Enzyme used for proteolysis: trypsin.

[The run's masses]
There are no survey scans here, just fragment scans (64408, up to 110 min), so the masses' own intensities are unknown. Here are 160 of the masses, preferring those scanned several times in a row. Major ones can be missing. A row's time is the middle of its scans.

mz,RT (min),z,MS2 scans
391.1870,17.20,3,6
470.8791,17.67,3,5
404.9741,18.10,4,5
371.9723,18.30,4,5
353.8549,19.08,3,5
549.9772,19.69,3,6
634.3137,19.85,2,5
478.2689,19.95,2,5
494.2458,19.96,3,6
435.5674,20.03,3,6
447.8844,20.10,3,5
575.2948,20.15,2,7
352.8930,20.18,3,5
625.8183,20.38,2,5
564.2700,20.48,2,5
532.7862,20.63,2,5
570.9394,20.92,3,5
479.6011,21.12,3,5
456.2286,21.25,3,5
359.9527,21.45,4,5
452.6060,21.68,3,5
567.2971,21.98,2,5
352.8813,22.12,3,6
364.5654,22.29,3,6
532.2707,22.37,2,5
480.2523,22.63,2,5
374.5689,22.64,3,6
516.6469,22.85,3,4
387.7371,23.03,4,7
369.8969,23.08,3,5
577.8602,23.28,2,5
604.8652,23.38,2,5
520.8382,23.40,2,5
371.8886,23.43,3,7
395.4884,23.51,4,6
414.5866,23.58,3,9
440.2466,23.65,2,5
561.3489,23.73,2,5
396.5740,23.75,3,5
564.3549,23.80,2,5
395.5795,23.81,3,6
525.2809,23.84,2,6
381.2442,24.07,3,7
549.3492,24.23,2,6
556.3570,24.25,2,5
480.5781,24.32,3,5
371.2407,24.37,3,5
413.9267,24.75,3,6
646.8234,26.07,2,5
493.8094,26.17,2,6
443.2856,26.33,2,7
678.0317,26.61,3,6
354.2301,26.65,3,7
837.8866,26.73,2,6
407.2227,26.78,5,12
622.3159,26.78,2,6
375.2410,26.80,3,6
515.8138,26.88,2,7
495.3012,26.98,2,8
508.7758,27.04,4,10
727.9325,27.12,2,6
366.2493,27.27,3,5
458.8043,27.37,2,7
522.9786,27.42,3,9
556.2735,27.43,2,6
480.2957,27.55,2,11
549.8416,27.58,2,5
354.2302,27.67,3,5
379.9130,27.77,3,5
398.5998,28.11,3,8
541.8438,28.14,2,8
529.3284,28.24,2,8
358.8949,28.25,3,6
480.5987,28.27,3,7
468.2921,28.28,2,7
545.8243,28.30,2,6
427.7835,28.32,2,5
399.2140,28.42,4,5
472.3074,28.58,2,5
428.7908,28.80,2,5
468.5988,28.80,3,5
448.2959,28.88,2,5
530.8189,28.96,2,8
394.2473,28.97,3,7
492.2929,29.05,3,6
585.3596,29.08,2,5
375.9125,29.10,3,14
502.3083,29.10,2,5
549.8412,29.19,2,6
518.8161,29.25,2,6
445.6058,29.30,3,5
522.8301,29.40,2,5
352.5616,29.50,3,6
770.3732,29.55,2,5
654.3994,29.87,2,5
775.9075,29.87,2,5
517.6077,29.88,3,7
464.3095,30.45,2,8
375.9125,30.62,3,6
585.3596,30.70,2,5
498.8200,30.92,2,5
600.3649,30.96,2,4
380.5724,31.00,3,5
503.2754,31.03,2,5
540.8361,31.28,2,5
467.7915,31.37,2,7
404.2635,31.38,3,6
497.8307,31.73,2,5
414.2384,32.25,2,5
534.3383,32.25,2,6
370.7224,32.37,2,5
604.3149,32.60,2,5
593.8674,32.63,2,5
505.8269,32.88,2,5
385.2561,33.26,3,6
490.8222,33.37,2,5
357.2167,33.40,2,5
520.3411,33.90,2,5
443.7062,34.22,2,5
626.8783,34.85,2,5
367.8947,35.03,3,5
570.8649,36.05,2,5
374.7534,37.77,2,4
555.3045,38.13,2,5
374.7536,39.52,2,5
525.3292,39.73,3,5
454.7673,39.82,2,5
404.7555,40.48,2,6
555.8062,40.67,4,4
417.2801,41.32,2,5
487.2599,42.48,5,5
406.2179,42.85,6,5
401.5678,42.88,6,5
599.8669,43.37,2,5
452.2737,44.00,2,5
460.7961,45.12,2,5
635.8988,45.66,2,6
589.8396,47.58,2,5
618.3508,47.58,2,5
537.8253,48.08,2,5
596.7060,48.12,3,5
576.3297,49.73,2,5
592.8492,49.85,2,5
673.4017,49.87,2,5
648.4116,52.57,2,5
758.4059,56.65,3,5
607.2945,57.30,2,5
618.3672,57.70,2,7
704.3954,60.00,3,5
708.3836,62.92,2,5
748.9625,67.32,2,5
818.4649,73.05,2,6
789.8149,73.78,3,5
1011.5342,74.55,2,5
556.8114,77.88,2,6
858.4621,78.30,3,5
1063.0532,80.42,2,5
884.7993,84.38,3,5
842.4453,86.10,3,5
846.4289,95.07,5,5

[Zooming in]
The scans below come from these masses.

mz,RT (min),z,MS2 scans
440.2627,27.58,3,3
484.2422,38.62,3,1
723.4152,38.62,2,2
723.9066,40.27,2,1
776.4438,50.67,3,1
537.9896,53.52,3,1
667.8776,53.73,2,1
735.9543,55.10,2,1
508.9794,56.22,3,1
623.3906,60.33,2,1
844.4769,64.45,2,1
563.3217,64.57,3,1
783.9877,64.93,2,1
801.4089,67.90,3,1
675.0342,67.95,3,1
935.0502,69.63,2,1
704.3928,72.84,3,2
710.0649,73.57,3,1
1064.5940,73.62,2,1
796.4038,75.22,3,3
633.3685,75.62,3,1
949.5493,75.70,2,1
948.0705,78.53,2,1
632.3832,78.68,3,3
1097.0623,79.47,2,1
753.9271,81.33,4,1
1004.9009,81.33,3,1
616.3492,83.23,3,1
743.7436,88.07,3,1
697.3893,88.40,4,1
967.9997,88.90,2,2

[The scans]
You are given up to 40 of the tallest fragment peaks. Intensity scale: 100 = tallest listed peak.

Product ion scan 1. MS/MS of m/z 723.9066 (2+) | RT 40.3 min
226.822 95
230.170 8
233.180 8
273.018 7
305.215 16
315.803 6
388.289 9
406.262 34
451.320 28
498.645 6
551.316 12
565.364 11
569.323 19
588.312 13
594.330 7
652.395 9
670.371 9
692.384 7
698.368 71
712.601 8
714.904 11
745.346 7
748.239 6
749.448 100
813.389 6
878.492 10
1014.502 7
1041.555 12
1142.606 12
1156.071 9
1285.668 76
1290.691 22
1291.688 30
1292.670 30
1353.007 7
Rank 1: [TMTpro]-TYQ[Deamidated]PSNK[TMTpro], secure
Fragment ions: 451.320 y1, 565.364 y2, 652.395 y3, 749.448 y4, 878.492 y5, 1041.555 y6, 406.262 b1, 569.323 b2, 698.368 b3, 551.316 b2-H2O, 670.371 a3, 714.904 p-H2O 2+, 305.215 whole tag

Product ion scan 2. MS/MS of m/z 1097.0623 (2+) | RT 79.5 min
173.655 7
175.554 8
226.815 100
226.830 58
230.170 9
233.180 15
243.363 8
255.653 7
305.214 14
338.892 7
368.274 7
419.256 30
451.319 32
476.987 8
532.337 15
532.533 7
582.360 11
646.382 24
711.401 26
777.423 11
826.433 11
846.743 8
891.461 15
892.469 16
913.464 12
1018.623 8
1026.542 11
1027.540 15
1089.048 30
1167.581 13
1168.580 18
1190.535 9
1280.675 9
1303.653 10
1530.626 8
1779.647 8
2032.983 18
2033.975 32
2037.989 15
Rank 1: [TMTpro]-NLNMNFELSDEMK[TMTpro], secure
Fragment ions: 451.319 y1, 582.360 y2, 711.401 y3, 826.433 y4, 913.464 y5, 1026.542 y6, 419.256 b1, 532.337 b2, 646.382 b3, 777.423 b4, 891.461 b5, 1167.581 b7, 1280.675 b8, 305.214 whole tag, 892.469 b5 isotope, 1168.580 b7 isotope

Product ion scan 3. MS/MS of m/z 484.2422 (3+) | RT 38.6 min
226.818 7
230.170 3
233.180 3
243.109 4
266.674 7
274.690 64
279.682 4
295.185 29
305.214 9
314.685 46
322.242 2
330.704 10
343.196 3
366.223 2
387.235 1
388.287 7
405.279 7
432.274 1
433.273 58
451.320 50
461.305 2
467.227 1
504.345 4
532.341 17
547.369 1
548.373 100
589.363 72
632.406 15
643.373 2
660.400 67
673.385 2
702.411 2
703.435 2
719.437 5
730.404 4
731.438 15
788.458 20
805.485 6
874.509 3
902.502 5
Rank 1: unidentified
Several fragments fit a peptide of similar m/z: [TMTpro]-QVGAAGNPK[TMTpro] (3+, m/z 483.96): 451.320 y1, 532.341 b2, 548.373 y2, 589.363 b3, 660.400 b4, 719.437 y4, 731.438 b5, 788.458 b6, 902.502 b7

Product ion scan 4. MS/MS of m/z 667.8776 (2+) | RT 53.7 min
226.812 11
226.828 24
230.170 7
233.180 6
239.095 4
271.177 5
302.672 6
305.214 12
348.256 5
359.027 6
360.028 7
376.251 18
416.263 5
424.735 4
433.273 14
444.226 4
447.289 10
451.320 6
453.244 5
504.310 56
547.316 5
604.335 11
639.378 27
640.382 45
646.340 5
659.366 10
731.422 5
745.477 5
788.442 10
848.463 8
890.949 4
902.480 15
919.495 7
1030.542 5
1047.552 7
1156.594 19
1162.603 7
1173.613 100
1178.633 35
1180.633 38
Rank 1: [TMTpro]-QNGPFAQIR, secure
Fragment ions: 416.263 y3, 731.422 y6, 788.442 y7, 902.480 y8, 433.273 b1, 547.316 b2, 604.335 b3, 848.463 b5, 919.495 b6, 1047.552 b7, 271.177 y2-NH3, 1030.542 b7-NH3, 659.366 p-NH3 2+, 305.214 whole tag

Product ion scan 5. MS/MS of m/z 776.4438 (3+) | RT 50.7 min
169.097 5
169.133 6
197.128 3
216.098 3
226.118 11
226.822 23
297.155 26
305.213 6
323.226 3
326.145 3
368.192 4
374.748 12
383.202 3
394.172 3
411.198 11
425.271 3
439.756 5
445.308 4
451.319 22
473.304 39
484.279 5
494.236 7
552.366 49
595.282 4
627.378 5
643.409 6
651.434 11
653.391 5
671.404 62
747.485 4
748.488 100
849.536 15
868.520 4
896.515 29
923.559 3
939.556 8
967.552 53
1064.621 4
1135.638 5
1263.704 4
Rank 1: [TMTpro]-PAPTPQAPAQNTTPVTK[TMTpro], secure
Fragment ions: 451.319 y1, 552.366 y2, 651.434 y3, 748.488 y4, 374.748 y4 2+, 849.536 y5, 425.271 y5 2+, 473.304 b2, 671.404 b4, 896.515 b6, 967.552 b7, 1135.638 b9, 1263.704 b10, 653.391 b4-H2O, 445.308 a2, 643.409 a4, 868.520 a6, 939.556 a7, 169.097 int(AP), 169.133 int(PV-CO), 197.128 int(PV), 216.098 int(NT), 226.118 int(PQ), 297.155 int(PQA), 368.192 int(QAPA), 411.198 int(PAQN), 305.213 whole tag

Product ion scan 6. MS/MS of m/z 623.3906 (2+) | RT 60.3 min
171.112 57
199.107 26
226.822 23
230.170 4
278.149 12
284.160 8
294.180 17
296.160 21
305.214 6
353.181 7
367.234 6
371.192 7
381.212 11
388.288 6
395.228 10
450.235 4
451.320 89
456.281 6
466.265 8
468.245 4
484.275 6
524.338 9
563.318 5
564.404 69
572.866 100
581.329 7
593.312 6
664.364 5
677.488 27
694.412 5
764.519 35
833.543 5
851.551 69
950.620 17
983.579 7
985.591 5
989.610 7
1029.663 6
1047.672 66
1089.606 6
Rank 1: TPPVSSLIK[TMTpro], secure
Fragment ions: 451.320 y1, 564.404 y2, 677.488 y3, 764.519 y4, 851.551 y5, 950.620 y6, 1047.672 y7, 524.338 y7 2+, 572.866 y8 2+, 199.107 b2, 296.160 b3, 395.228 b4, 833.543 y5-H2O, 1029.663 y7-H2O, 278.149 b3-H2O, 664.364 b7-H2O, 171.112 a2, 367.234 a4, 284.160 int(PVS), 294.180 int(PPV), 371.192 int(PVSS), 381.212 int(PPVS), 468.245 int(PPVSS), 484.275 int(PVSSL), 581.329 int(PPVSSL), 305.214 whole tag

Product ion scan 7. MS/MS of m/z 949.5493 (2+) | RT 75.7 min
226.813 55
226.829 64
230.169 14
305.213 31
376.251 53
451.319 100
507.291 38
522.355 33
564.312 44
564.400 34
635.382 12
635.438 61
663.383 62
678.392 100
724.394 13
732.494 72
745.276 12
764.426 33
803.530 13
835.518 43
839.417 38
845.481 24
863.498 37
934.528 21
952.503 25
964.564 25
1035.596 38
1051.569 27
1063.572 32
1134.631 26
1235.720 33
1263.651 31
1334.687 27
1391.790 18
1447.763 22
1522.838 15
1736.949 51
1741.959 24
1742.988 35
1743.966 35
Rank 1: [TMTpro]-AMGVTVAEAEALK[TMTpro], secure
Fragment ions: 451.319 y1, 564.400 y2, 635.438 y3, 835.518 y5, 964.564 y6, 1035.596 y7, 1235.720 y9, 1391.790 y11, 1522.838 y12, 376.251 b1, 507.291 b2, 564.312 b3, 663.383 b4, 764.426 b5, 863.498 b6, 934.528 b7, 1063.572 b8, 1263.651 b10, 1334.687 b11, 1447.763 b12, 845.481 b6-H2O, 635.382 a4, 305.213 whole tag

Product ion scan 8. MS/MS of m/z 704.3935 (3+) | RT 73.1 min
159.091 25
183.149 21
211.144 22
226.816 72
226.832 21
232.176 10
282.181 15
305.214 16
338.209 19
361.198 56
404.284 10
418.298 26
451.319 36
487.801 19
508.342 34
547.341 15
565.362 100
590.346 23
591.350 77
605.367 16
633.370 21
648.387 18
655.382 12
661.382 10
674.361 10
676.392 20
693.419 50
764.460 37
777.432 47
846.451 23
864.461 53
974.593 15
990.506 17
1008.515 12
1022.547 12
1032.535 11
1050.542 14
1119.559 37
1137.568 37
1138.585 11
Rank 1: [TMTpro]-IQ[Deamidated]TESWSPLAQGGK[TMTpro], secure
Fragment ions: 451.319 y1, 508.342 y2, 565.362 y3, 693.419 y4, 764.460 y5, 974.593 y7, 487.801 y7 2+, 418.298 b1, 547.341 b2, 648.387 b3, 777.432 b4, 864.461 b5, 1050.542 b6, 1137.568 b7, 676.392 y4-NH3, 846.451 b5-H2O, 1032.535 b6-H2O, 1119.559 b7-H2O, 1022.547 a6, 183.149 int(PL-CO), 211.144 int(PL), 282.181 int(PLA), 159.091 Imm-W, 305.214 whole tag

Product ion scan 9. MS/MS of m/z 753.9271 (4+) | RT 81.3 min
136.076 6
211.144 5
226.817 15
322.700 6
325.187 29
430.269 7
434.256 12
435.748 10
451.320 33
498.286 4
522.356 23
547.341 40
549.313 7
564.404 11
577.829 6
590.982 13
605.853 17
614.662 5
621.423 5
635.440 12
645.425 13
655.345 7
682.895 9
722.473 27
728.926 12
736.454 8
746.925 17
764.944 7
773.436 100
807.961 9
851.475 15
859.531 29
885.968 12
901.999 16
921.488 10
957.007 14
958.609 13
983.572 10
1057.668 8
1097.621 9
Rank 1: [TMTpro]-ELPEPLNLTSSAGNEVVVHSALK[TMTpro], secure
Fragment ions: 451.320 y1, 564.404 y2, 635.440 y3, 722.473 y4, 859.531 y5, 430.269 y5 2+, 1057.668 y7, 728.926 y11 2+, 807.961 y13 2+, 851.475 y14 2+, 901.999 y15 2+, 434.256 b1, 547.341 b2, 773.436 b4, 983.572 b6, 1097.621 b7, 211.144 int(LP), 325.187 int(PLN)

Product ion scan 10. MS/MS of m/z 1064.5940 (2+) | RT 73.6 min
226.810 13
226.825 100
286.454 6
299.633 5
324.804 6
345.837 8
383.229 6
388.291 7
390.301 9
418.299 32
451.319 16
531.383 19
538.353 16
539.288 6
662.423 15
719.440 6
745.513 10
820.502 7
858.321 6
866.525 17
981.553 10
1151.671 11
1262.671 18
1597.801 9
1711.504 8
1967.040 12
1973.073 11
Rank 1: [TMTpro]-IIMGEEGIDGGTISK[TMTpro], secure
Fragment ions: 451.319 y1, 538.353 y2, 866.525 y6, 981.553 y7, 1151.671 y9, 1597.801 y13, 418.299 b1, 531.383 b2, 662.423 b3, 719.440 b4, 1262.671 b9, 390.301 a1

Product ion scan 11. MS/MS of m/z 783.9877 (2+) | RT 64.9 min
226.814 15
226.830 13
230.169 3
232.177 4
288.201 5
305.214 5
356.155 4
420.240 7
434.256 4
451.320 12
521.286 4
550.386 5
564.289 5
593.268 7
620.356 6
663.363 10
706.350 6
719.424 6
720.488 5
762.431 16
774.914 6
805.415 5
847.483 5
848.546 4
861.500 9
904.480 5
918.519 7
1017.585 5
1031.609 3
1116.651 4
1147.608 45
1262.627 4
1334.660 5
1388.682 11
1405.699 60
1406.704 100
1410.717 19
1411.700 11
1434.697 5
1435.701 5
Rank 1: [TMTpro]-ESVVQAVVK[TMTpro], probable
Fragment ions: 451.320 y1, 550.386 y2, 720.488 y4, 848.546 y5, 434.256 b1, 521.286 b2, 620.356 b3, 719.424 b4, 847.483 b5, 918.519 b6, 1017.585 b7, 1116.651 b8, 305.214 whole tag

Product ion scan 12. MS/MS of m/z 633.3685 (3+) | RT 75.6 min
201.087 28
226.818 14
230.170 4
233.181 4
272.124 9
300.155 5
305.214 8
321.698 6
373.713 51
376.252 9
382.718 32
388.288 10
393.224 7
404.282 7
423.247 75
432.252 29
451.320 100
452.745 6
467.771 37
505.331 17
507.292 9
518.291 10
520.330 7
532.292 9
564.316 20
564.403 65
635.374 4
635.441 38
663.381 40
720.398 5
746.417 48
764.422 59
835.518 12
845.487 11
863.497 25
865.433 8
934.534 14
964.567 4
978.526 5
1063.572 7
The same neutral mass as scan 7, in a different charge state and at about the same time. Shared peaks include scan 7's b6, b7, b8, y1, y2, y3, y5 and y6.
Rank 1: [TMTpro]-AMGVTVAEAEALK[TMTpro], secure
Fragment ions: 451.320 y1, 564.403 y2, 635.441 y3, 835.518 y5, 964.567 y6, 376.252 b1, 507.292 b2, 564.316 b3, 663.381 b4, 764.422 b5, 863.497 b6, 934.534 b7, 1063.572 b8, 746.417 b5-H2O, 845.487 b6-H2O, 201.087 int(AE), 272.124 int(AEA), 300.155 int(VAE), 305.214 whole tag

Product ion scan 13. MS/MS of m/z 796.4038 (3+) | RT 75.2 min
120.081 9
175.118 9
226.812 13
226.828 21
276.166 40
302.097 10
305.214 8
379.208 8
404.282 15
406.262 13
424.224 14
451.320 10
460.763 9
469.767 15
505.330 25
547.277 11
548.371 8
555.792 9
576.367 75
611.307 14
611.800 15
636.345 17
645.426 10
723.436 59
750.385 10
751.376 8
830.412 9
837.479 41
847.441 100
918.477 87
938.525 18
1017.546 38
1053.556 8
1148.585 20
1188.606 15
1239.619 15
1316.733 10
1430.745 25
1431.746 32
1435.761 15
Rank 1: [TMTpro]-TVAFNTN[Deamidated]GEMVAPNGSIGFR, secure
Fragment ions: 175.118 y1, 379.208 y3, 636.345 y6, 750.385 y7, 847.441 y8, 424.224 y8 2+, 918.477 y9, 1017.546 y10, 1148.585 y11, 406.262 b1, 505.330 b2, 576.367 b3, 723.436 b4, 837.479 b5, 938.525 b6, 1053.556 b7, 1239.619 b9, 830.412 y8-NH3, 548.371 a3, 302.097 int(N[Deamidated]GE), 120.081 Imm-F, 305.214 whole tag

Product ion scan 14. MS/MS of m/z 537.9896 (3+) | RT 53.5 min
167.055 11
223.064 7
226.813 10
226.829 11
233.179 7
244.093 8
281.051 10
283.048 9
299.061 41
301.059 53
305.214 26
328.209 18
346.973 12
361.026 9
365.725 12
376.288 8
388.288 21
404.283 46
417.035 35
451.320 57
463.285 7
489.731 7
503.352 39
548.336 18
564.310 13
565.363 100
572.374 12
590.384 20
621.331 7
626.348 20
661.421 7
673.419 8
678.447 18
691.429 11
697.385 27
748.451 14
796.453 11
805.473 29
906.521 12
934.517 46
Rank 1: [TMTpro]-VVSTGGELNK[TMTpro], secure
Fragment ions: 451.320 y1, 565.363 y2, 678.447 y3, 404.283 b1, 503.352 b2, 590.384 b3, 691.429 b4, 748.451 b5, 805.473 b6, 934.517 b7, 548.336 y2-NH3, 661.421 y3-NH3, 572.374 b3-H2O, 673.419 b4-H2O, 376.288 a1, 906.521 a7, 244.093 int(GGE), 305.214 whole tag

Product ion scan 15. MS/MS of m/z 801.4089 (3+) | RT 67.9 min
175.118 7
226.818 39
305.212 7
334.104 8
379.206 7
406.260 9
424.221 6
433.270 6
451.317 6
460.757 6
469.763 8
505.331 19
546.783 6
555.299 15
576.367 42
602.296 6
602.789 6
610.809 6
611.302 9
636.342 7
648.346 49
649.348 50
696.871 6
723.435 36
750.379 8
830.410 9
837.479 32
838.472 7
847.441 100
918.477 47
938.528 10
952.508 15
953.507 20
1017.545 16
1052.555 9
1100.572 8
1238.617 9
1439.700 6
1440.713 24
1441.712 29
Compared with scan 13, the neutral mass is about 15.02 Da heavier. Recurring here: scan 13's y1, y3, y6, y7, y8, y8 2+, y9 and y10.
Rank 1: [TMTpro]-TVAFNTNGEM[Oxidation]VAPNGSIGFR, secure
Fragment ions: 175.118 y1, 379.206 y3, 636.342 y6, 750.379 y7, 847.441 y8, 424.221 y8 2+, 918.477 y9, 1017.545 y10, 406.260 b1, 505.331 b2, 576.367 b3, 723.435 b4, 837.479 b5, 938.528 b6, 1052.555 b7, 1238.617 b9, 830.410 y8-NH3, 334.104 int(GEM[Oxidation]), 305.212 whole tag

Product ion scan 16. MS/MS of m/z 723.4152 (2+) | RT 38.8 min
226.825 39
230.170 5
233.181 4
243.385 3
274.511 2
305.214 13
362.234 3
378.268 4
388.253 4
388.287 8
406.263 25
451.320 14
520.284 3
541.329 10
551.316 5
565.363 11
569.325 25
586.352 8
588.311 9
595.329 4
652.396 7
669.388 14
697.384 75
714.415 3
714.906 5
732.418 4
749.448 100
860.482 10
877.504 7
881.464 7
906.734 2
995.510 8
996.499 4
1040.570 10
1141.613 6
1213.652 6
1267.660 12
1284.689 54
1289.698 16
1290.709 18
Compared with scan 1, this peptide measures about 0.98 Da lighter. The peaks in common include scan 1's b1, b2, y1, y2, y3 and y4. Shifted by that mass: that scan's b3 to 697.384, y5 to 877.504, y6 to 1040.570.
Rank 1: [TMTpro]-TYQPSNK[TMTpro], secure
Fragment ions: 451.320 y1, 565.363 y2, 652.396 y3, 749.448 y4, 877.504 y5, 1040.570 y6, 406.263 b1, 569.325 b2, 697.384 b3, 881.464 b5, 995.510 b6, 732.418 y4-NH3, 860.482 y5-NH3, 551.316 b2-H2O, 378.268 a1, 541.329 a2, 669.388 a3, 714.415 p-H2O 2+, 714.906 p-NH3 2+, 305.214 whole tag

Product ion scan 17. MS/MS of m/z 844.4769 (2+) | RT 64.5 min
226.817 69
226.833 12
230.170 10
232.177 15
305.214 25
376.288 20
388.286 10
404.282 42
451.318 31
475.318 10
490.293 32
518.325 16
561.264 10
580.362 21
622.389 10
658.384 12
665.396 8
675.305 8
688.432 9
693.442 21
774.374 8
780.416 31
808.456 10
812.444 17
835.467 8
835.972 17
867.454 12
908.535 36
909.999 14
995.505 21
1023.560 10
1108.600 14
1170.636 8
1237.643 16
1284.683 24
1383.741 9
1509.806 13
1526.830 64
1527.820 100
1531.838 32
Rank 1: [TMTpro]-VNFDSQLEK[TMTpro], secure
Fragment ions: 451.318 y1, 580.362 y2, 693.442 y3, 908.535 y5, 1023.560 y6, 1170.636 y7, 1284.683 y8, 404.282 b1, 518.325 b2, 665.396 b3, 780.416 b4, 867.454 b5, 995.505 b6, 1108.600 b7, 1237.643 b8, 376.288 a1, 835.467 p-H2O 2+, 835.972 p-NH3 2+, 305.214 whole tag

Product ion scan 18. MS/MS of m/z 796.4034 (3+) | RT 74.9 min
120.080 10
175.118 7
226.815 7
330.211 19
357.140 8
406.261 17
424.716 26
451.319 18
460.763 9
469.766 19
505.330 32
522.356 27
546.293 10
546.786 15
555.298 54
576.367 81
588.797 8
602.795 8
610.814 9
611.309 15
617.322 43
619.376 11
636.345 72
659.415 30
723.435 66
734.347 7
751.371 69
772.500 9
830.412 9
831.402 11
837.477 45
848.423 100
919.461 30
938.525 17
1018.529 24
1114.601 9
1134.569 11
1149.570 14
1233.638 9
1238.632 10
The same precursor as scan 13 and at about the same time. A modification may sit on another residue here, which would move the fragments between the two sites. Shared peaks include that scan's b1, b2, b3, b4, b5, b6, y1 and y6.
Rank 1: [TMTpro]-TVAFNTNGEMVAPN[Deamidated]GSIGFR, secure
Fragment ions: 175.118 y1, 636.345 y6, 751.371 y7, 848.423 y8, 424.716 y8 2+, 919.461 y9, 1018.529 y10, 1149.570 y11, 406.261 b1, 505.330 b2, 576.367 b3, 723.435 b4, 837.477 b5, 938.525 b6, 1238.632 b9, 734.347 y7-NH3, 830.412 y8-H2O, 831.402 y8-NH3, 357.140 int(PN[Deamidated]GS), 120.080 Imm-F

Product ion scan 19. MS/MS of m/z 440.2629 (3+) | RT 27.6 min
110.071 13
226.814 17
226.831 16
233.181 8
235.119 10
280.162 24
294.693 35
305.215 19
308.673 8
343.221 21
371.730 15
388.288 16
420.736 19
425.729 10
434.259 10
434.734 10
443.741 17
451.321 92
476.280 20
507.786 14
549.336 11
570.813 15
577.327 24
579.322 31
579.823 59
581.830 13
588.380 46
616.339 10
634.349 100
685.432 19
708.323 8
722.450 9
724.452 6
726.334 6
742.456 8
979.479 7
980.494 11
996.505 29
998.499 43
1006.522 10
Rank 1: [TMTpro]-GGGTGPHK[TMTpro], secure
Fragment ions: 451.321 y1, 588.380 y2, 294.693 y2 2+, 685.432 y3, 343.221 y3 2+, 742.456 y4, 371.730 y4 2+, 476.280 b3, 577.327 b4, 634.349 b5, 434.734 b7 2+, 616.339 b5-H2O, 425.729 b7-H2O 2+, 549.336 a4, 434.259 p-H2O 3+, 235.119 int(PH), 110.071 Imm-H, 305.215 whole tag

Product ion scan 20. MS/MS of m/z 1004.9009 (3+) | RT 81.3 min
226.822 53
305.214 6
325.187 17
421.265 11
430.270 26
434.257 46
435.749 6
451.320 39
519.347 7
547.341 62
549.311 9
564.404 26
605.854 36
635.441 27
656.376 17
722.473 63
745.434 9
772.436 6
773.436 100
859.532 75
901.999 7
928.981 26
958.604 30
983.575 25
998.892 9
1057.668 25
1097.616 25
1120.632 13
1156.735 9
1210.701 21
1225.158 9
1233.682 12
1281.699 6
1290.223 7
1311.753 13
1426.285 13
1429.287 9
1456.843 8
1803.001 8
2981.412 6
Same neutral mass as scan 9, in a different charge state and at about the same time. Shared peaks include that scan's y1, y2, y3, y4, y5, y5 2+, y7 and y15 2+.
Rank 1: [TMTpro]-ELPEPLNLTSSAGNEVVVHSALK[TMTpro], secure
Fragment ions: 451.320 y1, 564.404 y2, 635.441 y3, 722.473 y4, 859.532 y5, 430.270 y5 2+, 958.604 y6, 1057.668 y7, 1156.735 y8, 1456.843 y11, 1803.001 y15, 901.999 y15 2+, 1120.632 y19 2+, 1233.682 y21 2+, 1290.223 y22 2+, 434.257 b1, 547.341 b2, 773.436 b4, 983.575 b6, 1097.616 b7, 1210.701 b8, 1311.753 b9, 1225.158 b21 2+, 1281.699 b22 2+, 421.265 y5-H2O 2+, 519.347 a2, 998.892 p-H2O 3+, 325.187 int(PLN), 305.214 whole tag

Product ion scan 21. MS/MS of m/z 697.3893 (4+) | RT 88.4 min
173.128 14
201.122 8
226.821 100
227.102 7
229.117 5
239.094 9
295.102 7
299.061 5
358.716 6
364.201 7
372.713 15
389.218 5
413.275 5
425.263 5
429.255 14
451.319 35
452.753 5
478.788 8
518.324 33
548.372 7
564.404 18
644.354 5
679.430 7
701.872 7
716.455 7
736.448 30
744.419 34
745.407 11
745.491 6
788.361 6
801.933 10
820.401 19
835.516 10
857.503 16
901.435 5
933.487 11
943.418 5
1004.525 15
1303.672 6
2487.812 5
Rank 1: [TMTpro]-VNPELVEVLSVDALAIHEEHLR, probable
Fragment ions: 425.263 y3, 820.401 y6, 933.487 y7, 1004.525 y8, 1303.672 y11, 701.872 y12 2+, 801.933 y14 2+, 518.324 b2, 744.419 b4, 857.503 b5

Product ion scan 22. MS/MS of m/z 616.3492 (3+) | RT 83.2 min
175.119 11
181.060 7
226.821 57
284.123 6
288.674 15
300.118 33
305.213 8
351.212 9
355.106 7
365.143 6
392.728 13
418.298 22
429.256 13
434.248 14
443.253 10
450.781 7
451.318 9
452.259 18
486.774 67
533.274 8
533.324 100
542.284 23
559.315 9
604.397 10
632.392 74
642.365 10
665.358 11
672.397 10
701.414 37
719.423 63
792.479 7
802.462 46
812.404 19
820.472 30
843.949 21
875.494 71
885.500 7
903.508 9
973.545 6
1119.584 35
Rank 1: [TMTpro]-RDLPADPLTLFER, secure
Fragment ions: 175.119 y1, 665.358 y5, 875.494 y7, 288.674 b2 2+, 429.256 b5 2+, 486.774 b6 2+, 642.365 b9 2+, 559.315 b2-NH3, 672.397 b3-NH3, 284.123 int(PAD), 305.213 whole tag

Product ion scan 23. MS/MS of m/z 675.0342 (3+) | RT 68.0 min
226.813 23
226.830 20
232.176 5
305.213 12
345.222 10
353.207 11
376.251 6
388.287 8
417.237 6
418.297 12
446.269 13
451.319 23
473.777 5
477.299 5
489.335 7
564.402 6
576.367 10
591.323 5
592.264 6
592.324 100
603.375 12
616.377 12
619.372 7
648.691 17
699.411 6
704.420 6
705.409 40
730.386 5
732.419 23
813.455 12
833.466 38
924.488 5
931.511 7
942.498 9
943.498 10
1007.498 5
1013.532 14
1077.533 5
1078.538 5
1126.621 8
Rank 1: [TMTpro]-ATDIQLAENM[Oxidation]GITGLR, secure
Fragment ions: 345.222 y3, 446.269 y4, 616.377 y6, 1077.533 y10, 376.251 b1, 477.299 b2, 592.324 b3, 705.409 b4, 833.466 b5, 699.411 y7-CH4SO, 813.455 y8-CH4SO, 942.498 y9-CH4SO, 1013.532 y10-CH4SO, 1126.621 y11-CH4SO, 305.213 whole tag, 943.498 y9-CH4SO isotope, 1078.538 y10 isotope

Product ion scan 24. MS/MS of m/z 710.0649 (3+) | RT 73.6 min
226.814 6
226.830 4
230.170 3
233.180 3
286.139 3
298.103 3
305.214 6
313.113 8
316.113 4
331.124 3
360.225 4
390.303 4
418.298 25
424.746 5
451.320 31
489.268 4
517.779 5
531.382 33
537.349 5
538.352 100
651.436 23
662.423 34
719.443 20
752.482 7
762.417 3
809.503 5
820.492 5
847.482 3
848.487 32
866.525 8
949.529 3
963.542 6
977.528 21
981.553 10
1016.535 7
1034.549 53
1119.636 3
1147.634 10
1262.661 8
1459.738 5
Same neutral mass as scan 10, at another charge and at about the same time. Recurring here: that scan's b2, b3, b4, b9, y1, y2, y6 and y7.
Rank 1: [TMTpro]-IIMGEEGIDGGTISK[TMTpro], secure
Fragment ions: 451.320 y1, 538.352 y2, 651.436 y3, 752.482 y4, 809.503 y5, 866.525 y6, 981.553 y7, 418.298 b1, 531.382 b2, 662.423 b3, 719.443 b4, 848.487 b5, 977.528 b6, 1034.549 b7, 1147.634 b8, 1262.661 b9, 963.542 y7-H2O, 1016.535 b7-H2O, 1459.738 b12-H2O, 390.303 a1, 820.492 a5, 949.529 a6, 1119.636 a8, 286.139 int(GID), 298.103 int(GEE-H2O), 316.113 int(GEE), 331.124 int(DGGT), 305.214 whole tag

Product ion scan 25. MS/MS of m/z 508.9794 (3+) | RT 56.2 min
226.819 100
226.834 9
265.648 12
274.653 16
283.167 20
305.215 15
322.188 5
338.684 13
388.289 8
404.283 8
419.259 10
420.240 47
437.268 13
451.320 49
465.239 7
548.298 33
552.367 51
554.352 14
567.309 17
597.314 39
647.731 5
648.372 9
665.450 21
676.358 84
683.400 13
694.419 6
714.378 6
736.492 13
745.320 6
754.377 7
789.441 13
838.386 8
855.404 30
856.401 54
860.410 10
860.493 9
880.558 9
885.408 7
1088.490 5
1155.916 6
Rank 1: [TMTpro]-DQQLALTK[TMTpro], secure
Fragment ions: 451.320 y1, 552.367 y2, 665.450 y3, 736.492 y4, 420.240 b1, 548.298 b2, 676.358 b3, 789.441 b4, 305.215 whole tag

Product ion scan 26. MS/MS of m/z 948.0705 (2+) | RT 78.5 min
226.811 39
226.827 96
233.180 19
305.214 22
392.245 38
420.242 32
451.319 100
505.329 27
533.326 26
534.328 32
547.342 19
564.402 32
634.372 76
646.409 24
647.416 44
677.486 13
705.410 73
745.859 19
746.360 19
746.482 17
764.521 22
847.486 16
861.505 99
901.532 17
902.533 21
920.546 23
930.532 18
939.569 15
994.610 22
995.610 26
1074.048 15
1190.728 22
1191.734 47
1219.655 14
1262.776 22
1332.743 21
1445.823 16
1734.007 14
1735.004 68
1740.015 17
Rank 1: [TMTpro]-SLEAPVTESLLK[TMTpro], secure
Fragment ions: 451.319 y1, 564.402 y2, 677.486 y3, 764.521 y4, 994.610 y6, 547.342 y7 2+, 1190.728 y8, 392.245 b1, 505.329 b2, 634.372 b3, 705.410 b4, 901.532 b6, 305.214 whole tag, 995.610 y6 isotope

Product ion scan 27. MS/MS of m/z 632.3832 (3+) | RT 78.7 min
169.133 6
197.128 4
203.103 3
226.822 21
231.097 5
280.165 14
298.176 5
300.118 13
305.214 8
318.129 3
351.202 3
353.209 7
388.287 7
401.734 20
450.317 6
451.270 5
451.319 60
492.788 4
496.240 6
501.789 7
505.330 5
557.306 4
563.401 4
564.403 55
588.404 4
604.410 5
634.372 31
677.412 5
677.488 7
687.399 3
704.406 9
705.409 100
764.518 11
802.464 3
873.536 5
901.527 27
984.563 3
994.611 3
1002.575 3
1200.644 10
Same neutral mass as scan 26, in a different charge state and at about the same time. Recurring here: that scan's b3, b4, b6, y1, y2, y3, y4 and y6.
Rank 1: [TMTpro]-SLEAPVTESLLK[TMTpro], secure
Fragment ions: 451.319 y1, 564.403 y2, 677.488 y3, 764.518 y4, 994.611 y6, 505.330 b2, 634.372 b3, 705.409 b4, 802.464 b5, 901.527 b6, 1002.575 b7, 687.399 b4-H2O, 984.563 b7-H2O, 1200.644 b9-H2O, 677.412 a4, 873.536 a6, 169.133 int(PV-CO), 197.128 int(PV), 203.103 int(TE-CO), 231.097 int(TE), 280.165 int(PVT-H2O), 298.176 int(PVT), 300.118 int(TES-H2O), 318.129 int(TES), 305.214 whole tag

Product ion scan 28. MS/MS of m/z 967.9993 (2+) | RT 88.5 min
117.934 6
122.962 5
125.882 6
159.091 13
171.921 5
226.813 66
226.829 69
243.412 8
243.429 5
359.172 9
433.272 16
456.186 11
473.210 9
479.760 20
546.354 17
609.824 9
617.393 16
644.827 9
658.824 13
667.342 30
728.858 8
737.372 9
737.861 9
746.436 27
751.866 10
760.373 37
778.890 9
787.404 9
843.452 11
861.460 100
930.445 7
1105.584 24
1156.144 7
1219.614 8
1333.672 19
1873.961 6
Rank 1: [TMTpro]-QLAEDPFNNWVALN, secure
Fragment ions: 433.272 b1, 546.354 b2, 617.393 b3, 746.436 b4, 861.460 b5, 1105.584 b7, 1219.614 b8, 1333.672 b9, 843.452 b5-H2O, 359.172 int(PFN), 473.210 int(PFNN), 159.091 Imm-W

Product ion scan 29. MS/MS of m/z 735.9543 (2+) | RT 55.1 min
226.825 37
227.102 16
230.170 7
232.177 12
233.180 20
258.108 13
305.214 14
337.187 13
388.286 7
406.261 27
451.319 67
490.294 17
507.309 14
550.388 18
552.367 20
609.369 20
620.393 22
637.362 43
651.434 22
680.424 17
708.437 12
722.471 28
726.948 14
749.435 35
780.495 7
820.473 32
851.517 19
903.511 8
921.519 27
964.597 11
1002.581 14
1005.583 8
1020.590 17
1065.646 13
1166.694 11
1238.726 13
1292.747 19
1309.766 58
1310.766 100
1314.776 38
Rank 1: [TMTpro]-TTLEATVK[TMTpro], secure
Fragment ions: 451.319 y1, 550.388 y2, 651.434 y3, 722.471 y4, 851.517 y5, 964.597 y6, 1065.646 y7, 406.261 b1, 507.309 b2, 620.393 b3, 749.435 b4, 820.473 b5, 921.519 b6, 1020.590 b7, 903.511 b6-H2O, 1002.581 b7-H2O, 726.948 p-H2O 2+, 305.214 whole tag

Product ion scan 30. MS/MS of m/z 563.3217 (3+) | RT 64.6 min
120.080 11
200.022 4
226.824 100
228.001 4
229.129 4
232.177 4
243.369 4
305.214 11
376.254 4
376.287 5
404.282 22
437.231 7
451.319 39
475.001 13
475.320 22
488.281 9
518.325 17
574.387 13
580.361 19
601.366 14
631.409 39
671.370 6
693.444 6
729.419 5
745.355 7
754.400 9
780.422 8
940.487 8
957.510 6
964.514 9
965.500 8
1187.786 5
The same neutral mass as scan 17, in a different charge state and at about the same time. Shared peaks include scan 17's b1, b2, b4, y1, y2 and y3.
Rank 1: [TMTpro]-VNFDSQLEK[TMTpro], secure
Fragment ions: 451.319 y1, 580.361 y2, 693.444 y3, 404.282 b1, 518.325 b2, 780.422 b4, 376.287 a1, 120.080 Imm-F, 305.214 whole tag
Probable second peptide in the scan: [TMTpro]-VAVGVNNQLELAR (3+, m/z 563.00): 475.320 b2, 488.281 y4, 574.387 b3, 601.366 y5, 631.409 b4, 729.419 y6, 957.510 y8

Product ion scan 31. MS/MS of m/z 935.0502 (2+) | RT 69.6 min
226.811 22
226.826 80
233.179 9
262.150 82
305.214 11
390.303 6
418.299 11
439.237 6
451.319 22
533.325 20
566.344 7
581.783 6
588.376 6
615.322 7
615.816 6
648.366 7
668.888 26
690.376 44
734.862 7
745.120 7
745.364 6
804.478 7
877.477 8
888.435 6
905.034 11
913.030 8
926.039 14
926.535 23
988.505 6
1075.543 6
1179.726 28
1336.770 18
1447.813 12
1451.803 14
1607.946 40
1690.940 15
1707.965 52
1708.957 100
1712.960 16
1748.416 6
Rank 1: [TMTpro]-LDVK[TMTpro]DIVTDSR, probable
Fragment ions: 262.150 y2, 690.376 y6, 1336.770 y9, 668.888 y9 2+, 1451.803 y10, 418.299 b1, 533.325 b2, 1179.726 b5, 1607.946 b9, 804.478 b9 2+, 390.303 a1, 926.039 p-H2O 2+, 926.535 p-NH3 2+, 305.214 whole tag

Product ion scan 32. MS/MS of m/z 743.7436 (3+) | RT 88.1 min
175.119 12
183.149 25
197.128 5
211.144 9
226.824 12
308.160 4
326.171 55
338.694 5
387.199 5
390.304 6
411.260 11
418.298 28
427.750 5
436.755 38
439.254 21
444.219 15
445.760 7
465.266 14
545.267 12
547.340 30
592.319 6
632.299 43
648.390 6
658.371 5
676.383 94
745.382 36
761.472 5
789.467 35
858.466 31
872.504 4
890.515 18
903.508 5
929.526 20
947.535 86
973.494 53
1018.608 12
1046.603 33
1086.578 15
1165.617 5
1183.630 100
Rank 1: [TMTpro]-IEELTGVPIDIISTGPDR, probable
Fragment ions: 175.119 y1, 387.199 y3, 444.219 y4, 545.267 y5, 632.299 y6, 745.382 y7, 858.466 y8, 973.494 y9, 1086.578 y10, 1183.630 y11, 592.319 y11 2+, 418.298 b1, 547.340 b2, 676.383 b3, 789.467 b4, 890.515 b5, 947.535 b6, 1046.603 b7, 1165.617 y11-H2O, 658.371 b3-H2O, 872.504 b5-H2O, 929.526 b6-H2O, 390.304 a1, 648.390 a3, 761.472 a4, 1018.608 a7, 183.149 int(PI-CO), 197.128 int(VP), 211.144 int(PI), 326.171 int(PID), 439.254 int(PIDI)

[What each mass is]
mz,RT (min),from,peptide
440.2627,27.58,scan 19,[TMTpro]-GGGTGPHK[TMTpro]
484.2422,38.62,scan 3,not assigned
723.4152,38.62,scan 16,[TMTpro]-TYQPSNK[TMTpro]
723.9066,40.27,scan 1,[TMTpro]-TYQ[Deamidated]PSNK[TMTpro]
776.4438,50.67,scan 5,[TMTpro]-PAPTPQAPAQNTTPVTK[TMTpro]
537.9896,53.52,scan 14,[TMTpro]-VVSTGGELNK[TMTpro]
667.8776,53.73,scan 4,[TMTpro]-QNGPFAQIR
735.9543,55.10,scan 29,[TMTpro]-TTLEATVK[TMTpro]
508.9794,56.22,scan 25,[TMTpro]-DQQLALTK[TMTpro]
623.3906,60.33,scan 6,TPPVSSLIK[TMTpro]
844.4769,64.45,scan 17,[TMTpro]-VNFDSQLEK[TMTpro]
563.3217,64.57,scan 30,[TMTpro]-VNFDSQLEK[TMTpro]
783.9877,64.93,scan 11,[TMTpro]-ESVVQAVVK[TMTpro]
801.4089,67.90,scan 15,[TMTpro]-TVAFNTNGEM[Oxidation]VAPNGSIGFR
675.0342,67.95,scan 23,[TMTpro]-ATDIQLAENM[Oxidation]GITGLR
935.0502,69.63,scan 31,[TMTpro]-LDVK[TMTpro]DIVTDSR
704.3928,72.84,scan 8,[TMTpro]-IQ[Deamidated]TESWSPLAQGGK[TMTpro]
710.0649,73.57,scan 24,[TMTpro]-IIMGEEGIDGGTISK[TMTpro]
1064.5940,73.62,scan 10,[TMTpro]-IIMGEEGIDGGTISK[TMTpro]
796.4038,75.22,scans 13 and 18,[TMTpro]-TVAFNTN[Deamidated]GEMVAPNGSIGFR
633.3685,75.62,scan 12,[TMTpro]-AMGVTVAEAEALK[TMTpro]
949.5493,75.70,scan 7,[TMTpro]-AMGVTVAEAEALK[TMTpro]
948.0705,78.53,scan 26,[TMTpro]-SLEAPVTESLLK[TMTpro]
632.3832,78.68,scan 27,[TMTpro]-SLEAPVTESLLK[TMTpro]
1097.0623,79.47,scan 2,[TMTpro]-NLNMNFELSDEMK[TMTpro]
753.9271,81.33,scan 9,[TMTpro]-ELPEPLNLTSSAGNEVVVHSALK[TMTpro]
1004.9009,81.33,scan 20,[TMTpro]-ELPEPLNLTSSAGNEVVVHSALK[TMTpro]
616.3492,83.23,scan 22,[TMTpro]-RDLPADPLTLFER
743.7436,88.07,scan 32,[TMTpro]-IEELTGVPIDIISTGPDR
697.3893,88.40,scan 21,[TMTpro]-VNPELVEVLSVDALAIHEEHLR
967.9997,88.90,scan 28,[TMTpro]-QLAEDPFNNWVALN